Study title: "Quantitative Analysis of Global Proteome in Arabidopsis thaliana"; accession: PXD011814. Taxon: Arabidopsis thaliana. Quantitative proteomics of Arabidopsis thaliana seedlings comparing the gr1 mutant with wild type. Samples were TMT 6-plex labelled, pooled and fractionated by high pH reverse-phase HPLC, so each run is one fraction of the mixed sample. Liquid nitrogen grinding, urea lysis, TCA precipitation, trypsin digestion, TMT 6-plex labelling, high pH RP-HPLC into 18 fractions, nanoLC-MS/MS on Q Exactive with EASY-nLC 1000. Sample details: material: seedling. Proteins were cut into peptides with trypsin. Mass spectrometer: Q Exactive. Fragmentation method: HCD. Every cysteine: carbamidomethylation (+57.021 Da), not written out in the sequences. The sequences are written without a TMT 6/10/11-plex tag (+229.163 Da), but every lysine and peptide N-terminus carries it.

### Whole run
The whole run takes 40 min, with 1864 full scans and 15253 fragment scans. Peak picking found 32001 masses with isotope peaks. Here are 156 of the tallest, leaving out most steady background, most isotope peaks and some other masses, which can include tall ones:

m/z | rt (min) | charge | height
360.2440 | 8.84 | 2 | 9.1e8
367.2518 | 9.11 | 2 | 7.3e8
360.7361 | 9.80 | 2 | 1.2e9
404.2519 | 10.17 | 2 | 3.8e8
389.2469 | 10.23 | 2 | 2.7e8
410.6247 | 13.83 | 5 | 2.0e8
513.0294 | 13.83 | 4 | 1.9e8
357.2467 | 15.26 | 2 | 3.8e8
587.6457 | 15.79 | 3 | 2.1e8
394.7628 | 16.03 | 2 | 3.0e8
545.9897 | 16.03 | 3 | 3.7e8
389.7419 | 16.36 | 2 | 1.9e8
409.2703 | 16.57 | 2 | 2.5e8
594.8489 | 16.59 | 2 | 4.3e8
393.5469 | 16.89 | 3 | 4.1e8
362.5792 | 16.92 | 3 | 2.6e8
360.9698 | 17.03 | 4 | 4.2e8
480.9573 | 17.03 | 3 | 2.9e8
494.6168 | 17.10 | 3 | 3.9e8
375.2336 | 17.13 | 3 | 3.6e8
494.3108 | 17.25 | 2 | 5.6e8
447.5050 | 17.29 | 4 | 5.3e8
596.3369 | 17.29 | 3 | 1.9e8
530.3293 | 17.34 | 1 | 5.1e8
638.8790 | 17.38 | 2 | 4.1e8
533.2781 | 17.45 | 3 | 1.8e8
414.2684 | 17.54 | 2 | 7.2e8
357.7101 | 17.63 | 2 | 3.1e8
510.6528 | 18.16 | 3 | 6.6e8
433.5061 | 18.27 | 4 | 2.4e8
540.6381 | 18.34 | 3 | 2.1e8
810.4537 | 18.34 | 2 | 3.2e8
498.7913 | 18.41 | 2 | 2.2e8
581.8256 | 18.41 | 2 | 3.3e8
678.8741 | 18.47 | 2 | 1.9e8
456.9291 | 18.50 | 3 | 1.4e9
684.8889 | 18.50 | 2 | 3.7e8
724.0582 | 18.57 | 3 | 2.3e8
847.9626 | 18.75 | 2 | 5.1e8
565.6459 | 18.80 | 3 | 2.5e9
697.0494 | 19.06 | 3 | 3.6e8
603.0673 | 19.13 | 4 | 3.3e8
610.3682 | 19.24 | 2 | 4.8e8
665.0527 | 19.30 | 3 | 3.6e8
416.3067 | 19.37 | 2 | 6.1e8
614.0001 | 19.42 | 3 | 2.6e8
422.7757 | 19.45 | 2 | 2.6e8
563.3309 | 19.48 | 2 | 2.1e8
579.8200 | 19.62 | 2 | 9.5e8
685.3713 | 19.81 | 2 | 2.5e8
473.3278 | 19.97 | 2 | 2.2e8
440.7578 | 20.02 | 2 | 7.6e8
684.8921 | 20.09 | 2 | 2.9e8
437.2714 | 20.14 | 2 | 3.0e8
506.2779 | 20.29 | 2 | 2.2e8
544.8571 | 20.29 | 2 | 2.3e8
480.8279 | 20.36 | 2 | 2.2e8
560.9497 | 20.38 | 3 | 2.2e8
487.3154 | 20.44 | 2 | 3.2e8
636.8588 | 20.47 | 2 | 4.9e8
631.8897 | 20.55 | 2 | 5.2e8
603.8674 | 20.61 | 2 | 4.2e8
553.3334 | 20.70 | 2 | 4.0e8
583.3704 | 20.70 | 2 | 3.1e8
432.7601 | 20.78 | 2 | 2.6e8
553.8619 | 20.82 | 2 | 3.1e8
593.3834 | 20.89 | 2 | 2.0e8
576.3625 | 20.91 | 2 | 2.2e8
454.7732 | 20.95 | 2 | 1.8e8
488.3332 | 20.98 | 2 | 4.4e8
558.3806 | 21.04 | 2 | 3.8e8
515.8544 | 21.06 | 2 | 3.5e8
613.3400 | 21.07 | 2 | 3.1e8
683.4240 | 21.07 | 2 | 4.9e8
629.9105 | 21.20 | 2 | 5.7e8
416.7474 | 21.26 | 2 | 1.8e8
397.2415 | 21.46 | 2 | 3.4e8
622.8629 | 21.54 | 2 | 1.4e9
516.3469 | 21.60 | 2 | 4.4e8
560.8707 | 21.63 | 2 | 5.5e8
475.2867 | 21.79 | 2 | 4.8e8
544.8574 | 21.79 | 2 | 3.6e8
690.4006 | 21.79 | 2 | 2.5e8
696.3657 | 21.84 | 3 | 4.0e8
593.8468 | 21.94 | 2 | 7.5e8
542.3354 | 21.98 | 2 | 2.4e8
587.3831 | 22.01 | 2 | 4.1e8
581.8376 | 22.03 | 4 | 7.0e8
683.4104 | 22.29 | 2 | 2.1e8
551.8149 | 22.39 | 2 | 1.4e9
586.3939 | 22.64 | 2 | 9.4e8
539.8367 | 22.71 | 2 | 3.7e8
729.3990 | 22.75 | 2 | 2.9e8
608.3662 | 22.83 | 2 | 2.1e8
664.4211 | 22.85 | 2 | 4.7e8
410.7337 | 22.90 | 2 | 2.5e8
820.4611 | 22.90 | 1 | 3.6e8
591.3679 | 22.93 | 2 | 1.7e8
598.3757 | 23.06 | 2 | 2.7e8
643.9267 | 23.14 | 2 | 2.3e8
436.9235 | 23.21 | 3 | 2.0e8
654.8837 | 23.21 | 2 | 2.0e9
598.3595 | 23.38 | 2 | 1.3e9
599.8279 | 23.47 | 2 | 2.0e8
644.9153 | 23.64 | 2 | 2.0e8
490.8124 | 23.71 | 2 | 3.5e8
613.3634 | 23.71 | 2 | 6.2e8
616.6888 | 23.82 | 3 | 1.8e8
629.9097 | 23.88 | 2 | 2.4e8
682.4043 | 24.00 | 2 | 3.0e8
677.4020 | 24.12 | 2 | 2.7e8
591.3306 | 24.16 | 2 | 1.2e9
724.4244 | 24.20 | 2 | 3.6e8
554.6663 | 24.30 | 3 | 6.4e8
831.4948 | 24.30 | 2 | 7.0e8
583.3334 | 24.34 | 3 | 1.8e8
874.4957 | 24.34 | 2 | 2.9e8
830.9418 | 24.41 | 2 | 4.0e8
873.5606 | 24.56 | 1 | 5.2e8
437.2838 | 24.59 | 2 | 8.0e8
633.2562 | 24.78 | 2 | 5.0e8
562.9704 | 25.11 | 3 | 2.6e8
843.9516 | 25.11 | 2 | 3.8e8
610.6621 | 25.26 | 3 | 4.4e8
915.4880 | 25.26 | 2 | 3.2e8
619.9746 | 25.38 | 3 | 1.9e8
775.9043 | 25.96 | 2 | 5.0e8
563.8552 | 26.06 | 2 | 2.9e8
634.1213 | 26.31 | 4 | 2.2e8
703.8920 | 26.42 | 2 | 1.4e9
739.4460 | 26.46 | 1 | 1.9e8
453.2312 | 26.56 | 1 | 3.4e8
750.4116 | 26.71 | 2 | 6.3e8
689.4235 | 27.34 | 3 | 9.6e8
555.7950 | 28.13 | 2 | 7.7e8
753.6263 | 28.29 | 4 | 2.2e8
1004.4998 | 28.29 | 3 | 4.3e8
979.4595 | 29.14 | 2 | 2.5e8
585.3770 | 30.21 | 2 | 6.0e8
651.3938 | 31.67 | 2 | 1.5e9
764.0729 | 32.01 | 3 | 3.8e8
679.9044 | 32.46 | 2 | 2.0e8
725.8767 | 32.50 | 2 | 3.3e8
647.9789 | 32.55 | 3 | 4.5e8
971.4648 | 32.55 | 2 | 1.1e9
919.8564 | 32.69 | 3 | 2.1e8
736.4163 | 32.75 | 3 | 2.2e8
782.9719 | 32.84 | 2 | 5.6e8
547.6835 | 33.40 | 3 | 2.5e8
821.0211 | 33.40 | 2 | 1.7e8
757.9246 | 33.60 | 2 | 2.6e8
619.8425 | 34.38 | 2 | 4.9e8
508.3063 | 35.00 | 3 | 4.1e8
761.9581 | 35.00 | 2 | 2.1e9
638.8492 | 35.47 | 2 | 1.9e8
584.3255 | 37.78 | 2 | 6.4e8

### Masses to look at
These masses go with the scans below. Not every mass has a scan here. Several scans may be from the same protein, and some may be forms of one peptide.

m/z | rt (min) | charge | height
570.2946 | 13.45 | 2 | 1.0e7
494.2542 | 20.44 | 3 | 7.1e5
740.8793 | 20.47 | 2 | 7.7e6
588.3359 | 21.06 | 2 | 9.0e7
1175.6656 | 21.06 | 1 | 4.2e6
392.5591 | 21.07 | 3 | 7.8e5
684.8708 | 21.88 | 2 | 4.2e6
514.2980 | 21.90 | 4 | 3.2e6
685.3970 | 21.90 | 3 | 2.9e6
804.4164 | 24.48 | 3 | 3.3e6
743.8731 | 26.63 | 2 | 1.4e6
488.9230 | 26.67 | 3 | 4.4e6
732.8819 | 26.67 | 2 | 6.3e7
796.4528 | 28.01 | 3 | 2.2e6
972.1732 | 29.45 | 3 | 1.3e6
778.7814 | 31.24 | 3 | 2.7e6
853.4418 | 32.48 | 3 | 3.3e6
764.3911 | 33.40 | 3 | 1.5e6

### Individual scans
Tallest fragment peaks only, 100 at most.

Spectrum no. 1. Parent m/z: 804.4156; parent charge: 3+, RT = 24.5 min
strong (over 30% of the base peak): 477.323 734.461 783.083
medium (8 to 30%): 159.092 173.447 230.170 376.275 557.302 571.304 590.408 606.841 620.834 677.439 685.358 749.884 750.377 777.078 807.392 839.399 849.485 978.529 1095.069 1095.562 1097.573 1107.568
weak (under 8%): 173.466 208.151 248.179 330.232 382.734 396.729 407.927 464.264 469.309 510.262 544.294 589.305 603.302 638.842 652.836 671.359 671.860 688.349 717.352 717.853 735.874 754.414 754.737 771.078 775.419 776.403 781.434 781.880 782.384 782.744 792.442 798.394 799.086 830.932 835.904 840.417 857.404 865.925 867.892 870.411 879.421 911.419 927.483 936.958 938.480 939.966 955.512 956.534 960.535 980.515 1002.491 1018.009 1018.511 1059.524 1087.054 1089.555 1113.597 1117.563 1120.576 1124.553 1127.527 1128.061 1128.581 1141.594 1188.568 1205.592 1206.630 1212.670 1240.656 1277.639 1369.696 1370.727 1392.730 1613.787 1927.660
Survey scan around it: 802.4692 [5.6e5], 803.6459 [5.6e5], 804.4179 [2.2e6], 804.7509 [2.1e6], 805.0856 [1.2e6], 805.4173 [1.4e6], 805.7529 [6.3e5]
Matched peaks:
376.275 y1 +K
477.323 y2 +T
590.408 y3 +I
677.439 y4 +S
734.461 y5 +G
849.485 y6 +D
978.529 y7 +E
1107.568 y8 +E
1206.630 y9 +V
1392.730 y10 +W
939.966 y14²⁺
1018.009 y15²⁺ +R
510.262 b6²⁺
1205.592 b7 +W
603.302 b7²⁺
652.836 b8²⁺ +V
717.352 b9²⁺ +E
781.880 b10²⁺ +E
839.399 b11²⁺ +D
867.892 b12²⁺ +G
911.419 b13²⁺ +S
1089.555 y8-H2O
688.349 y10-NH3²⁺
469.309 b2-CH4SO
1002.491 b6-NH3
1141.594 b7-CH4SO
1188.568 b7-NH3
1613.787 b11-CH4SO
783.083 parent-CH4SO³⁺
159.092 imm W
230.170 intact tag
717.853 b9²⁺ isotope
782.384 b10²⁺ isotope
1018.511 y15²⁺ isotope
Interpretation: M[Oxidation]RPPEYWVEEDGSITK
Certainty: 0.99
Alternative assignments: n/a
From: Diaminopimelate decarboxylase 1, chloroplastic (LYSA1, Q949X7) (or a close relative)

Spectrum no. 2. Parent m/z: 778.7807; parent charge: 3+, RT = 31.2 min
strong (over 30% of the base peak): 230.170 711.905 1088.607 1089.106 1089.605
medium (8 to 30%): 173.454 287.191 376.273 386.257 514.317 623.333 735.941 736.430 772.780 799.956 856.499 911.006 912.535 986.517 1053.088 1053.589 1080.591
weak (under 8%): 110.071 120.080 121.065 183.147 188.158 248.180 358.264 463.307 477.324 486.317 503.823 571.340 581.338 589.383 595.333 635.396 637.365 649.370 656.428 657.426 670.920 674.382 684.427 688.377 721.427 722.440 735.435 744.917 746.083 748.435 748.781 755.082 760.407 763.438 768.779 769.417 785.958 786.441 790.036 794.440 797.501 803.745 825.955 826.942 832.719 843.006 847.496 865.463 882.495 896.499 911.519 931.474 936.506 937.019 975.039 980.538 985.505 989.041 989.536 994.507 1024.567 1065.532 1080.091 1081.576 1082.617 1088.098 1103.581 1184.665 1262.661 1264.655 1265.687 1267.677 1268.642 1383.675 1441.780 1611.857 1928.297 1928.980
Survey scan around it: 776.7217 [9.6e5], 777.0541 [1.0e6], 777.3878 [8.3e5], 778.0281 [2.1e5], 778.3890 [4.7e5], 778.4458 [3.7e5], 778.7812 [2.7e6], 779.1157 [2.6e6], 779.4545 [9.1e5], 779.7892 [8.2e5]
Matched peaks:
376.273 y1 +K
463.307 y2 +S
623.333 y3 +C
736.430 y4 +I
865.463 y5 +E
994.507 y6 +E
1065.532 y7 +A
711.905 y8²⁺ +K
769.417 y9²⁺ +D
825.955 y10²⁺ +I
882.495 y11²⁺ +I
911.006 y12²⁺ +G
975.039 y13²⁺ +Q
1024.567 y14²⁺ +V
287.191 b1 +G
386.257 b2 +V
514.317 b3 +Q
571.340 b4 +G
684.427 b5 +I
797.501 b6 +I
912.535 b7 +D
635.396 b8²⁺ +K
670.920 b9²⁺ +A
735.435 b10²⁺ +E
799.956 b11²⁺ +E
856.499 b12²⁺ +I
936.506 b13²⁺ +C
760.407 y9-H2O²⁺
847.496 b12-H2O²⁺
358.264 a2
486.317 a3
656.428 a5
772.780 parent-H2O³⁺
230.170 intact tag
735.941 b10²⁺ isotope
Interpretation: GVQGIIDKAEEICSK
Certainty: 0.99
Alternative assignments: n/a
From: Bifunctional L-3-cyanoalanine synthase/cysteine synthase D1 (CYSD1, Q9S6Z7)

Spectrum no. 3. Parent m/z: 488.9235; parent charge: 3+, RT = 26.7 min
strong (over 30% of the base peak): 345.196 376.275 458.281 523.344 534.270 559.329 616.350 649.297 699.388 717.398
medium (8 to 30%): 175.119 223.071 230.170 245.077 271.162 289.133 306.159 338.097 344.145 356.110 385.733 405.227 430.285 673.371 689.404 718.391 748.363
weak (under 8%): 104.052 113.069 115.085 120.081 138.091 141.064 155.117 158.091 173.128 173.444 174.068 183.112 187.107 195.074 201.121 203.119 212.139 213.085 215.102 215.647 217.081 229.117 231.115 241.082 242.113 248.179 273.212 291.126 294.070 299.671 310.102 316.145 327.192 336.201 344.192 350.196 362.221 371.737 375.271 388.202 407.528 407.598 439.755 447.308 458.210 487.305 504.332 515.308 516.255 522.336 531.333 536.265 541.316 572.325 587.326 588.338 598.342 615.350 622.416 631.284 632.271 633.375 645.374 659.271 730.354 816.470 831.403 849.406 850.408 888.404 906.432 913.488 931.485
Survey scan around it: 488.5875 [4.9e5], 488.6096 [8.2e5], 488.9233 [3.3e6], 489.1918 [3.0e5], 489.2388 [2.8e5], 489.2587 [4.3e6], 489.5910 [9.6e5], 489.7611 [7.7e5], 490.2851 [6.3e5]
Matched peaks:
175.119 y1 +R
306.159 y2 +M
405.227 y3 +V
203.119 y3²⁺
534.270 y4 +E
649.297 y5 +D
748.363 y6 +V
849.406 y7 +T
906.432 y8 +G
345.196 b1 +D
458.281 b2 +I
559.329 b3 +T
616.350 b4 +G
717.398 b5 +T
816.470 b6 +V
931.485 b7 +D
158.091 y1-NH3
289.133 y2-NH3
388.202 y3-NH3
516.255 y4-H2O
631.284 y5-H2O
632.271 y5-NH3
316.145 y5-H2O²⁺
730.354 y6-H2O
831.403 y7-H2O
541.316 b3-H2O
598.342 b4-H2O
699.388 b5-H2O
913.488 b7-H2O
430.285 a2
531.333 a3
689.404 a5
173.128 internal-TV-CO
183.112 internal-TV-H2O
187.107 internal-VD-CO
201.121 internal-TV
215.102 internal-VD
217.081 internal-DE-CO
229.117 internal-EV
231.115 internal-VM
245.077 internal-DE
344.145 internal-VDE
104.052 imm M
230.170 intact tag
850.408 y7 isotope
Interpretation: DITGTVDEVMR
Certainty: 0.99
Alternative assignments: n/a
From: 4-hydroxy-3-methylbut-2-en-1-yl diphosphate synthase (ferredoxin), chloroplastic (ISPG, F4K0E8)

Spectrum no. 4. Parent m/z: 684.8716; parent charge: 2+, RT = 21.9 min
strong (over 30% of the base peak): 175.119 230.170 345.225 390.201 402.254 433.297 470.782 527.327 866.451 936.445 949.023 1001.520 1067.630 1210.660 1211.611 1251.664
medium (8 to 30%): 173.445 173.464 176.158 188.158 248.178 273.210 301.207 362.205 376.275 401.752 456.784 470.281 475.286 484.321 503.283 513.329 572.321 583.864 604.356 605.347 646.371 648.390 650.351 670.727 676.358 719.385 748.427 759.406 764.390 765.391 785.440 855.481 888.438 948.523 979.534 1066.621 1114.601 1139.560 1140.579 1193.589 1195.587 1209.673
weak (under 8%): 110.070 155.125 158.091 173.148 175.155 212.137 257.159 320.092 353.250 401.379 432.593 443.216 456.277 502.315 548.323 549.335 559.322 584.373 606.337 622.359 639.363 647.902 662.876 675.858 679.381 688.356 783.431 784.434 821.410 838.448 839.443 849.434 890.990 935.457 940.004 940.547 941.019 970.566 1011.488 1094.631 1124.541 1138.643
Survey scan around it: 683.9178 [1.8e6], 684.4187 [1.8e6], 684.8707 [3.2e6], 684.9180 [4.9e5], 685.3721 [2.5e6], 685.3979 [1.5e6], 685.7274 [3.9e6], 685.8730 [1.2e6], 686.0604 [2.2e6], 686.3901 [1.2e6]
Matched peaks:
376.275 y1 +K
433.297 y2 +G
548.323 y3 +N[Deamidated]
605.347 y4 +G
719.385 y5 +N
866.451 y6 +F
979.534 y7 +I
390.201 b1 +C
503.283 b2 +I
650.351 b3 +F
764.390 b4 +N
821.410 b5 +G
936.445 b6 +N[Deamidated]
849.434 y6-NH3
362.205 a1
475.286 a2
622.359 a3
675.858 parent-H2O²⁺
676.358 parent-NH3²⁺
230.170 intact tag
Interpretation: CIFNGN[Deamidated]GK
Certainty: 0.99
Alternative assignments: n/a
From: Diaminopimelate decarboxylase 1, chloroplastic (LYSA1, Q949X7) (or a close relative)

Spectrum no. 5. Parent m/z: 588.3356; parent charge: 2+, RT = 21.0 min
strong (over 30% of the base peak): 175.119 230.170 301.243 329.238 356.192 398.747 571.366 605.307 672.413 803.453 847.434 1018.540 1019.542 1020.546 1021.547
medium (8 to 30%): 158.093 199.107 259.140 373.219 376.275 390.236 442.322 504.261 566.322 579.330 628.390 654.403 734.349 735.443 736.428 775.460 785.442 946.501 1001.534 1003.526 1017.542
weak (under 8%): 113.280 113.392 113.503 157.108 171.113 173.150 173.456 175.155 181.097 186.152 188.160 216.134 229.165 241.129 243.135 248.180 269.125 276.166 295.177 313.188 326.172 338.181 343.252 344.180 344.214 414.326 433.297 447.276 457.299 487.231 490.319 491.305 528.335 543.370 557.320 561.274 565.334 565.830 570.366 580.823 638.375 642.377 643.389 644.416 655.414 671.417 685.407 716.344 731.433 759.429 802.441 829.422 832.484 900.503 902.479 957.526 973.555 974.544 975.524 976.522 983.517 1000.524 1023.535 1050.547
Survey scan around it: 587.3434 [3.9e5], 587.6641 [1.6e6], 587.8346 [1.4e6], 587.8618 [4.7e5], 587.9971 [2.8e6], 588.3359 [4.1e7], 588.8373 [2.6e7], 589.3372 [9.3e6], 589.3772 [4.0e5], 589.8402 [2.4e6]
Matched peaks:
175.119 y1 +R
276.166 y2 +T
373.219 y3 +P
504.261 y4 +M
605.307 y5 +T
734.349 y6 +E
847.434 y7 +L
329.238 b1 +V
442.322 b2 +L
571.366 b3 +E
672.413 b4 +T
803.453 b5 +M
900.503 b6 +P
157.108 y1-H2O
158.093 y1-NH3
259.140 y2-NH3
356.192 y3-NH3
487.231 y4-NH3
716.344 y6-H2O
829.422 y7-H2O
654.403 b4-H2O
785.442 b5-H2O
301.243 a1
414.326 a2
543.370 a3
644.416 a4
775.460 a5
579.330 parent-H2O²⁺
171.113 internal-PT-CO
181.097 internal-PT-H2O
199.107 internal-PT
243.135 internal-LE
326.172 internal-LET-H2O
344.180 internal-LET
230.170 intact tag
Interpretation: VLETMPTR
Certainty: 0.99
Alternative assignments: n/a
From: Large ribosomal subunit protein uL10c (RPL10, Q9FY50)

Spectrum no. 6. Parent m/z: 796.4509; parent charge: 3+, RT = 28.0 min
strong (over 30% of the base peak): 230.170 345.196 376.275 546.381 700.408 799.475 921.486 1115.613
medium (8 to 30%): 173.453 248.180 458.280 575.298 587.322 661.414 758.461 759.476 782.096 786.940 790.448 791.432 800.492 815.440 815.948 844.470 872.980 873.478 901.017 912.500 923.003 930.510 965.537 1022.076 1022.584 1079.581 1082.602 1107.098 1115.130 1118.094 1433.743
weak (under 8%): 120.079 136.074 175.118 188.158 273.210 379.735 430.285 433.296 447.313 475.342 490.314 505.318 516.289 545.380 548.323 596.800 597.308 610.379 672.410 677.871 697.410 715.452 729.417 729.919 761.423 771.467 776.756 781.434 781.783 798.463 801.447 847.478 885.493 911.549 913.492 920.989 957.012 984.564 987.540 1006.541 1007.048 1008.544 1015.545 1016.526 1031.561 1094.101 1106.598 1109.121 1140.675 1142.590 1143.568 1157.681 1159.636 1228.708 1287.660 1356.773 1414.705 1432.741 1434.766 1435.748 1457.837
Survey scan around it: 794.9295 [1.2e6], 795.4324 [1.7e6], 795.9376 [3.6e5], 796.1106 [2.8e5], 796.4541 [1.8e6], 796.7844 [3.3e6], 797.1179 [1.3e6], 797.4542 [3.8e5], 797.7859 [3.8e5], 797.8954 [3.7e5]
Matched peaks:
376.275 y1 +K
475.342 y2 +V
546.381 y3 +A
661.414 y4 +N[Deamidated]
758.461 y5 +P
379.735 y5²⁺
1157.681 y9
1228.708 y10 +A
1356.773 y11 +Q
1457.837 y12 +T
729.417 y12²⁺
844.470 y14²⁺ +VM
901.017 y15²⁺ +L
965.537 y16²⁺ +E
1022.076 y17²⁺ +I
345.196 b1 +D
458.280 b2 +I
587.322 b3 +E
700.408 b4 +L
799.475 b5 +V
930.510 b6 +M
1031.561 b7 +T
1159.636 b8 +Q
1287.660 b10 +AG
815.440 b13²⁺ +VSR
921.486 b15²⁺ +PN[Deamidated]
957.012 b16²⁺ +A
1006.541 b17²⁺ +V
984.564 y7-NH3
912.500 b6-H2O
1142.590 b8-NH3
430.285 a2
672.410 a4
790.448 parent-H2O³⁺
230.170 intact tag
729.919 y12²⁺ isotope
815.948 b13²⁺ isotope
1007.048 b17²⁺ isotope
1022.584 y17²⁺ isotope
Interpretation: DIELVMTQAGVSRPN[Deamidated]AVK
Certainty: 0.99
Alternative assignments: n/a
From: Nascent polypeptide-associated complex subunit alpha-like protein 1 (At3g12390, Q9LHG9)

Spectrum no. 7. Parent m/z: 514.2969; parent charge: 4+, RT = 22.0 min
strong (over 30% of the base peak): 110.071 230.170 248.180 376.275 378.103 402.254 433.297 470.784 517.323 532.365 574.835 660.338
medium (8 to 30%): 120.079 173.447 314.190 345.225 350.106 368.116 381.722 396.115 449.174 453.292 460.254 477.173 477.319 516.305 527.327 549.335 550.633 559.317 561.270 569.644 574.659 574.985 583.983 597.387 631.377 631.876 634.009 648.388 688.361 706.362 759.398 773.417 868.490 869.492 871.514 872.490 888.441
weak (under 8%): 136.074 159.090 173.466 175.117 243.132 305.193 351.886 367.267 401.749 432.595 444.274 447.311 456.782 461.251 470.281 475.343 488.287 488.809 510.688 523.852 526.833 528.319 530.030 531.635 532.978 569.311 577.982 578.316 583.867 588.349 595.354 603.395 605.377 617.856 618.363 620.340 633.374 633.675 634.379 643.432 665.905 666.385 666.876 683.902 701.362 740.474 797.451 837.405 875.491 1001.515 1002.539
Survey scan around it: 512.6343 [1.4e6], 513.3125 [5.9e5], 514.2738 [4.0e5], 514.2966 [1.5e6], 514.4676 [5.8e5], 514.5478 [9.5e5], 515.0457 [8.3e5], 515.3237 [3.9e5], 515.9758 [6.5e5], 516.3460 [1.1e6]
Matched peaks:
175.117 y1 +R
345.225 y3 +AV
460.254 y4 +D
559.317 y5 +V
688.361 y6 +E
759.398 y7 +A
888.441 y8 +E
1001.515 y9 +I
402.254 b3²⁺ +TKD
470.784 b4²⁺ +H
314.190 b4³⁺
527.327 b5²⁺ +I
351.886 b5³⁺
583.867 b6²⁺ +I
648.388 b7²⁺ +E
432.595 b7³⁺
683.902 b8²⁺ +A
110.071 imm H
230.170 intact tag
Interpretation: TKDHIIEAEVDAVR
Certainty: 0.99
Alternative assignments: n/a
From: Outer membrane OMP85 family protein (F9F8.12, Q9SRL6)

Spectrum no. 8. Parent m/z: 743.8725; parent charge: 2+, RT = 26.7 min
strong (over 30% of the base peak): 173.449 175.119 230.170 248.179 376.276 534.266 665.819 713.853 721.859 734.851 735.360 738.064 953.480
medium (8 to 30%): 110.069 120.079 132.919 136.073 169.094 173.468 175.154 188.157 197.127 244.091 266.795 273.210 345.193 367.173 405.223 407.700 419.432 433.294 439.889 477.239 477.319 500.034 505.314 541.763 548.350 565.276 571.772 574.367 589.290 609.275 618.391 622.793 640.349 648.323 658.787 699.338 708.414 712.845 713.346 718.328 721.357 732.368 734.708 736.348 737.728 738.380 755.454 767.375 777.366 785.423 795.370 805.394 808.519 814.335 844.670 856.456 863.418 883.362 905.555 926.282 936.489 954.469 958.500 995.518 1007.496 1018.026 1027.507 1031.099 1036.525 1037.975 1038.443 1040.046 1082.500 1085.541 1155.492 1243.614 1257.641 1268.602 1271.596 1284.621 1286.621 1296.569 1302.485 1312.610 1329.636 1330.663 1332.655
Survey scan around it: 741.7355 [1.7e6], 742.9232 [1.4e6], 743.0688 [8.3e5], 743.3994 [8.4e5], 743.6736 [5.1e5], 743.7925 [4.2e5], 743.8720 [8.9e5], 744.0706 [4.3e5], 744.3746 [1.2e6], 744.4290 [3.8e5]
Relative to scan 3, the neutral mass is about 21.98 Da heavier. Recurring here: that scan's y1, y3 and y4. Shifted by that mass: that scan's b1 to 367.173, b7 to 953.480.
Matched peaks:
175.119 y1 +R
405.223 y3 +VM
534.266 y4 +E
1007.496 y9
367.173 b1 +D[Cation:Na]
953.480 b7
1082.500 b8 +E
1312.610 b10 +VM
721.357 b5-H2O
1284.621 a10
734.851 parent-H2O²⁺
735.360 parent-NH3²⁺
230.170 intact tag
Interpretation: DITGTVDEVMR and a sodium ion in place of a proton (+21.982 Da), position not fixed by the fragments
Certainty: 0.90
Alternative assignments: n/a
From: 4-hydroxy-3-methylbut-2-en-1-yl diphosphate synthase (ferredoxin), chloroplastic (ISPG, F4K0E8)

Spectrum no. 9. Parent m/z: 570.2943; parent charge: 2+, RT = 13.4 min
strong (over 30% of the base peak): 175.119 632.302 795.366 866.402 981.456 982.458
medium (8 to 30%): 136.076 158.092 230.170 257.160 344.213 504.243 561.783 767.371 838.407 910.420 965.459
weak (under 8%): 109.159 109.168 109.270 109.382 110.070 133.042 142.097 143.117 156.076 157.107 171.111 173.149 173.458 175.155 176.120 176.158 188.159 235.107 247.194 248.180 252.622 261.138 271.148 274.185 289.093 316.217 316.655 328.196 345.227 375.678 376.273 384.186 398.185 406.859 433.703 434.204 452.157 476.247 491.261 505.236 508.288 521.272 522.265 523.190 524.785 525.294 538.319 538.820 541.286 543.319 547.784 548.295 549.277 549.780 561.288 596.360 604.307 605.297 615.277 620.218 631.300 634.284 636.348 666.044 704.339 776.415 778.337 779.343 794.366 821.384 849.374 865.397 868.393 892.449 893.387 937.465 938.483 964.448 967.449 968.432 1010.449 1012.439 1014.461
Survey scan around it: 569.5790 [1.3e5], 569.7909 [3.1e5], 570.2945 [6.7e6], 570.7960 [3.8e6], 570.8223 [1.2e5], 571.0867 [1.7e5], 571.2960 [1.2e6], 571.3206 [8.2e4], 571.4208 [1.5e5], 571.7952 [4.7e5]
Matched peaks:
175.119 y1 +R
274.185 y2 +V
345.227 y3 +A
508.288 y4 +Y
636.348 y5 +Q
344.213 b1 +N
504.243 b2 +C
632.302 b3 +Q
795.366 b4 +Y
866.402 b5 +A
157.107 y1-H2O
158.092 y1-NH3
257.160 y2-NH3
328.196 y3-NH3
491.261 y4-NH3
779.343 y6-NH3
615.277 b3-NH3
778.337 b4-NH3
849.374 b5-NH3
316.217 a1
476.247 a2
604.307 a3
767.371 a4
838.407 a5
561.288 parent-H2O²⁺
561.783 parent-NH3²⁺
143.117 internal-AV-CO
171.111 internal-AV
235.107 internal-YA
452.157 internal-CQY
133.042 imm C(cam)
136.076 imm Y
230.170 intact tag
176.120 y1 isotope
Interpretation: NCQYAVR
Certainty: 0.99
Alternative assignments: n/a
From: Glutamate--glyoxylate aminotransferase 2 (GGAT2, Q9S7E9)

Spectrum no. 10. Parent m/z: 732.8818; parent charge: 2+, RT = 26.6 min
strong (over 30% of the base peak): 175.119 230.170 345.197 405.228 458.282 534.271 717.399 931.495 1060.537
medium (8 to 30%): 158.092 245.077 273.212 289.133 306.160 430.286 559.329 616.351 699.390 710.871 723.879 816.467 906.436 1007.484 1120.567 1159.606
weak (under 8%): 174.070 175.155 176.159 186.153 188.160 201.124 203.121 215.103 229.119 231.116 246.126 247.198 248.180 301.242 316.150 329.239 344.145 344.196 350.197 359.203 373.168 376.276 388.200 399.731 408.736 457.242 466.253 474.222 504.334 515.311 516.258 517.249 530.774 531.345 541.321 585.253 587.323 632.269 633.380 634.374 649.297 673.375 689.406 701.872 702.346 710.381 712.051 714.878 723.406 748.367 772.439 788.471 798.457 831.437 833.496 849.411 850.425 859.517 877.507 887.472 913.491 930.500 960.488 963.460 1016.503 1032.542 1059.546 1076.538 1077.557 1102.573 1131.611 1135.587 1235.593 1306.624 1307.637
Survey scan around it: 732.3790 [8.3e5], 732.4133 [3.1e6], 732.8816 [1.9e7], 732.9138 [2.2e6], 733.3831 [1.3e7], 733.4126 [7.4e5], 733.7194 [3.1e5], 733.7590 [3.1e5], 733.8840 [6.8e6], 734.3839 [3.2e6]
The same neutral mass as scan 3, in a different charge state and at about the same time. Recurring here: scan 3's y1, y2, y3, y4, y5, y6, y7 and y8.
Matched peaks:
175.119 y1 +R
306.160 y2 +M
405.228 y3 +V
534.271 y4 +E
649.297 y5 +D
748.367 y6 +V
849.411 y7 +T
906.436 y8 +G
1007.484 y9 +T
1120.567 y10 +I
345.197 b1 +D
458.282 b2 +I
559.329 b3 +T
616.351 b4 +G
717.399 b5 +T
816.467 b6 +V
931.495 b7 +D
1060.537 b8 +E
1159.606 b9 +V
158.092 y1-NH3
289.133 y2-NH3
388.200 y3-NH3
516.258 y4-H2O
517.249 y4-NH3
632.269 y5-NH3
316.150 y5-H2O²⁺
541.321 b3-H2O
699.390 b5-H2O
798.457 b6-H2O
913.491 b7-H2O
430.286 a2
689.406 a5
788.471 a6
1032.542 a8
1131.611 a9
723.879 parent-H2O²⁺
201.124 internal-TV
203.121 internal-VM-CO
215.103 internal-VD
229.119 internal-EV
231.116 internal-VM
245.077 internal-DE
344.145 internal-VDE
230.170 intact tag
Interpretation: DITGTVDEVMR
Certainty: 0.99
Alternative assignments: n/a
From: 4-hydroxy-3-methylbut-2-en-1-yl diphosphate synthase (ferredoxin), chloroplastic (ISPG, F4K0E8)

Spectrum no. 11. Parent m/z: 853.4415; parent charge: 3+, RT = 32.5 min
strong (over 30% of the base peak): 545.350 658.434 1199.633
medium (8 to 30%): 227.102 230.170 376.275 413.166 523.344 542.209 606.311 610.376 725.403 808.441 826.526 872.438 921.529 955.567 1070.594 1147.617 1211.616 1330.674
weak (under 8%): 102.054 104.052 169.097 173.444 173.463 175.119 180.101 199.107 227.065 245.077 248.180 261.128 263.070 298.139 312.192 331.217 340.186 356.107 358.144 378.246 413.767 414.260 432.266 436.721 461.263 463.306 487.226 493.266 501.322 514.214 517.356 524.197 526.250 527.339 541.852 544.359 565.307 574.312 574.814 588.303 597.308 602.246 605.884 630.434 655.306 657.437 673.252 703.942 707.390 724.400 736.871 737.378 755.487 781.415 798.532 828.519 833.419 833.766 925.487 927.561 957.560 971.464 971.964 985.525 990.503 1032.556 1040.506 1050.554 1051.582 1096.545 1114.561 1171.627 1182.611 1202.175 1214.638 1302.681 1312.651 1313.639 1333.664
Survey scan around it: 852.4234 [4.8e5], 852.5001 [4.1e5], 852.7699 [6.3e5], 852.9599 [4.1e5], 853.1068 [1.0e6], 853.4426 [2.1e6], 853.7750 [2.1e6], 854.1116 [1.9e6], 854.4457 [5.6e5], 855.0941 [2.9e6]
Matched peaks:
376.275 y1 +K
523.344 y2 +F
610.376 y3 +S
725.403 y4 +D
872.438 y5 +M[Oxidation]
436.721 y5²⁺
985.525 y6 +I
493.266 y6²⁺
1114.561 y7 +E
1211.616 y8 +P
606.311 y8²⁺
331.217 b1 +T
432.266 b2 +T
545.350 b3 +I
658.434 b4 +L
755.487 b5 +P
826.526 b6 +A
955.567 b7 +E
707.390 y4-H2O
808.441 y5-CH4SO
921.529 y6-CH4SO
461.263 y6-CH4SO²⁺
1096.545 y7-H2O
1147.617 y8-CH4SO
574.312 y8-CH4SO²⁺
597.308 y8-H2O²⁺
414.260 b2-H2O
527.339 b3-H2O
517.356 a3
798.532 a6
169.097 internal-PA
199.107 internal-PE-CO
227.102 internal-PE
261.128 internal-IM[Oxidation]
263.070 internal-M[Oxidation]D
298.139 internal-PAE
340.186 internal-PEI
358.144 internal-EMP
602.246 internal-PEIM[Oxidation]D
102.054 imm E
104.052 imm M
230.170 intact tag
574.814 y8-CH4SO²⁺ isotope
Interpretation: TTILPAEEEMPEIM[Oxidation]DSFK selected as M+3
Certainty: 0.99
Alternative assignments: n/a
From: Glutamate--glyoxylate aminotransferase 2 (GGAT2, Q9S7E9)

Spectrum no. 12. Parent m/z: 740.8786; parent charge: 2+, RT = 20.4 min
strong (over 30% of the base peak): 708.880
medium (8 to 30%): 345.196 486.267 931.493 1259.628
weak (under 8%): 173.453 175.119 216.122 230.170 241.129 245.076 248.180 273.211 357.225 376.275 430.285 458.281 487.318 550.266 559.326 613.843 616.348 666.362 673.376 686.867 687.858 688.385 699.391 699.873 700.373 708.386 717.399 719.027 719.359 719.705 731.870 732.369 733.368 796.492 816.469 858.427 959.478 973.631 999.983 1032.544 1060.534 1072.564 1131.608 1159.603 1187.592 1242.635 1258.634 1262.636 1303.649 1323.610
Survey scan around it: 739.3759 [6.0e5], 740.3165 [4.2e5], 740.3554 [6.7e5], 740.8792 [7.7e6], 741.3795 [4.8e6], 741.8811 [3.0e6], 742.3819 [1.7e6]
Against scan 10, the neutral mass is about 15.99 Da heavier. Recurring here: that scan's b3, b4, b5, b6, b7, b8, b9 and y1. Moved by the same mass: that scan's y4 to 550.266.
Matched peaks:
175.119 y1 +R
550.266 y4 +EVM[Oxidation]
345.196 b1 +D
458.281 b2 +I
559.326 b3 +T
616.348 b4 +G
717.399 b5 +T
816.469 b6 +V
931.493 b7 +D
1060.534 b8 +E
1159.603 b9 +V
357.225 y3-CH4SO
486.267 y4-CH4SO
858.427 y8-CH4SO
959.478 y9-CH4SO
1072.564 y10-CH4SO
699.391 b5-H2O
1242.635 b10-CH4SO
430.285 a2
1032.544 a8
1131.608 a9
708.880 parent-CH4SO²⁺
731.870 parent-H2O²⁺
732.369 parent-NH3²⁺
230.170 intact tag
Interpretation: DITGTVDEVM[Oxidation]R
Certainty: 0.99
Alternative assignments: n/a
From: 4-hydroxy-3-methylbut-2-en-1-yl diphosphate synthase (ferredoxin), chloroplastic (ISPG, F4K0E8)

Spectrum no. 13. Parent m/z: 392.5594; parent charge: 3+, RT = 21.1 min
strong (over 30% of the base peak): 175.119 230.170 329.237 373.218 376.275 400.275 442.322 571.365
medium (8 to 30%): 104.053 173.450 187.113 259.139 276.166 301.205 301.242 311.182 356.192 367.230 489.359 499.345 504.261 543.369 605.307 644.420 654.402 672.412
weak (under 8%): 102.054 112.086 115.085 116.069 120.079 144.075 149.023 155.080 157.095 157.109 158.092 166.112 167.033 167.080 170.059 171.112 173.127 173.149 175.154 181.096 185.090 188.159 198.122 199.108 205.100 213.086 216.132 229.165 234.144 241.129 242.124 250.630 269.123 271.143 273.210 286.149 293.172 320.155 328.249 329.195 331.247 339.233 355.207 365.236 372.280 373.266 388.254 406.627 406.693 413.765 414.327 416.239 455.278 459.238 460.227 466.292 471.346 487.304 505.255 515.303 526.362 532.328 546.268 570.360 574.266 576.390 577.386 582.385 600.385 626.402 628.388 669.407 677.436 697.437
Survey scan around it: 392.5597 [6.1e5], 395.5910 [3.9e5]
Same neutral mass as scan 5, at another charge and at about the same time. The peaks in common include that scan's b2, b3, b4, y1, y2, y3, y4 and y5.
Matched peaks:
175.119 y1 +R
276.166 y2 +T
373.218 y3 +P
187.113 y3²⁺
504.261 y4 +M
605.307 y5 +T
329.237 b1 +V
442.322 b2 +L
571.365 b3 +E
672.412 b4 +T
157.109 y1-H2O
158.092 y1-NH3
259.139 y2-NH3
355.207 y3-H2O
356.192 y3-NH3
654.402 b4-H2O
301.242 a1
414.327 a2
543.369 a3
644.420 a4
171.112 internal-PT-CO
181.096 internal-PT-H2O
199.108 internal-PT
102.054 imm E
104.053 imm M
112.086 imm R-NH3
230.170 intact tag
Interpretation: VLETMPTR
Certainty: 0.99
Alternative assignments: n/a
From: Large ribosomal subunit protein uL10c (RPL10, Q9FY50)

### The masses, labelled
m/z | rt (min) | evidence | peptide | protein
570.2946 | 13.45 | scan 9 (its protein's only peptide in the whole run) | NCQYAVR | GGAT2 (rests on one peptide)
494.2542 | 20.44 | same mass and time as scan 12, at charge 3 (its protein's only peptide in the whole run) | DITGTVDEVM[Oxidation]R | ISPG (rests on one peptide)
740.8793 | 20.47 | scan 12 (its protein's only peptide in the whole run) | DITGTVDEVM[Oxidation]R | ISPG (rests on one peptide)
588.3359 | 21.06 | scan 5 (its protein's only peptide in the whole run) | VLETMPTR | RPL10 (rests on one peptide)
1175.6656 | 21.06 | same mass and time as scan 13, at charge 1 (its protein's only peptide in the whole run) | VLETMPTR | RPL10 (rests on one peptide)
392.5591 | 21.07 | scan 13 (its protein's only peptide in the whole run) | VLETMPTR | RPL10 (rests on one peptide)
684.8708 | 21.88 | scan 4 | CIFNGN[Deamidated]GK | LYSA1 (or a close relative)
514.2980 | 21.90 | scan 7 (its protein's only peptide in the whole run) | TKDHIIEAEVDAVR | F9F8.12 (rests on one peptide)
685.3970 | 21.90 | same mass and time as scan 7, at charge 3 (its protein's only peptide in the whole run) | TKDHIIEAEVDAVR | F9F8.12 (rests on one peptide)
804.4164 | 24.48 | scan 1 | M[Oxidation]RPPEYWVEEDGSITK | LYSA1 (or a close relative)
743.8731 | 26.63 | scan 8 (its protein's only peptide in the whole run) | DITGTVDEVMR + a sodium ion in place of a proton (+21.982 Da) (site open) | ISPG (rests on one peptide)
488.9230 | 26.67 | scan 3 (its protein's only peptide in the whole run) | DITGTVDEVMR | ISPG (rests on one peptide)
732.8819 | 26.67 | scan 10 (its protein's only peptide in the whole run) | DITGTVDEVMR | ISPG (rests on one peptide)
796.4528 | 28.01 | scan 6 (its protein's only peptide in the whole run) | DIELVMTQAGVSRPN[Deamidated]AVK | At3g12390 (rests on one peptide)
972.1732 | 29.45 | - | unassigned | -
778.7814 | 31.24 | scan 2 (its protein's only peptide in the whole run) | GVQGIIDKAEEICSK | CYSD1 (rests on one peptide)
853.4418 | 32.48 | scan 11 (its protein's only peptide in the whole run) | TTILPAEEEMPEIM[Oxidation]DSFK selected as M+3 | GGAT2 (rests on one peptide)
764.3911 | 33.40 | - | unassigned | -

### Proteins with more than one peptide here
- Scans 1 and 4: 2 peptides of Diaminopimelate decarboxylase 1, chloroplastic (LYSA1, Q949X7). These scans cover residues 164-171 and 452-467 of its 484 residues. Each could also come from a close relative.
- Scans 9 and 11: 2 peptides of Glutamate--glyoxylate aminotransferase 2 (GGAT2, Q9S7E9). These scans cover residues 17-23 and 445-462 of its 481 residues.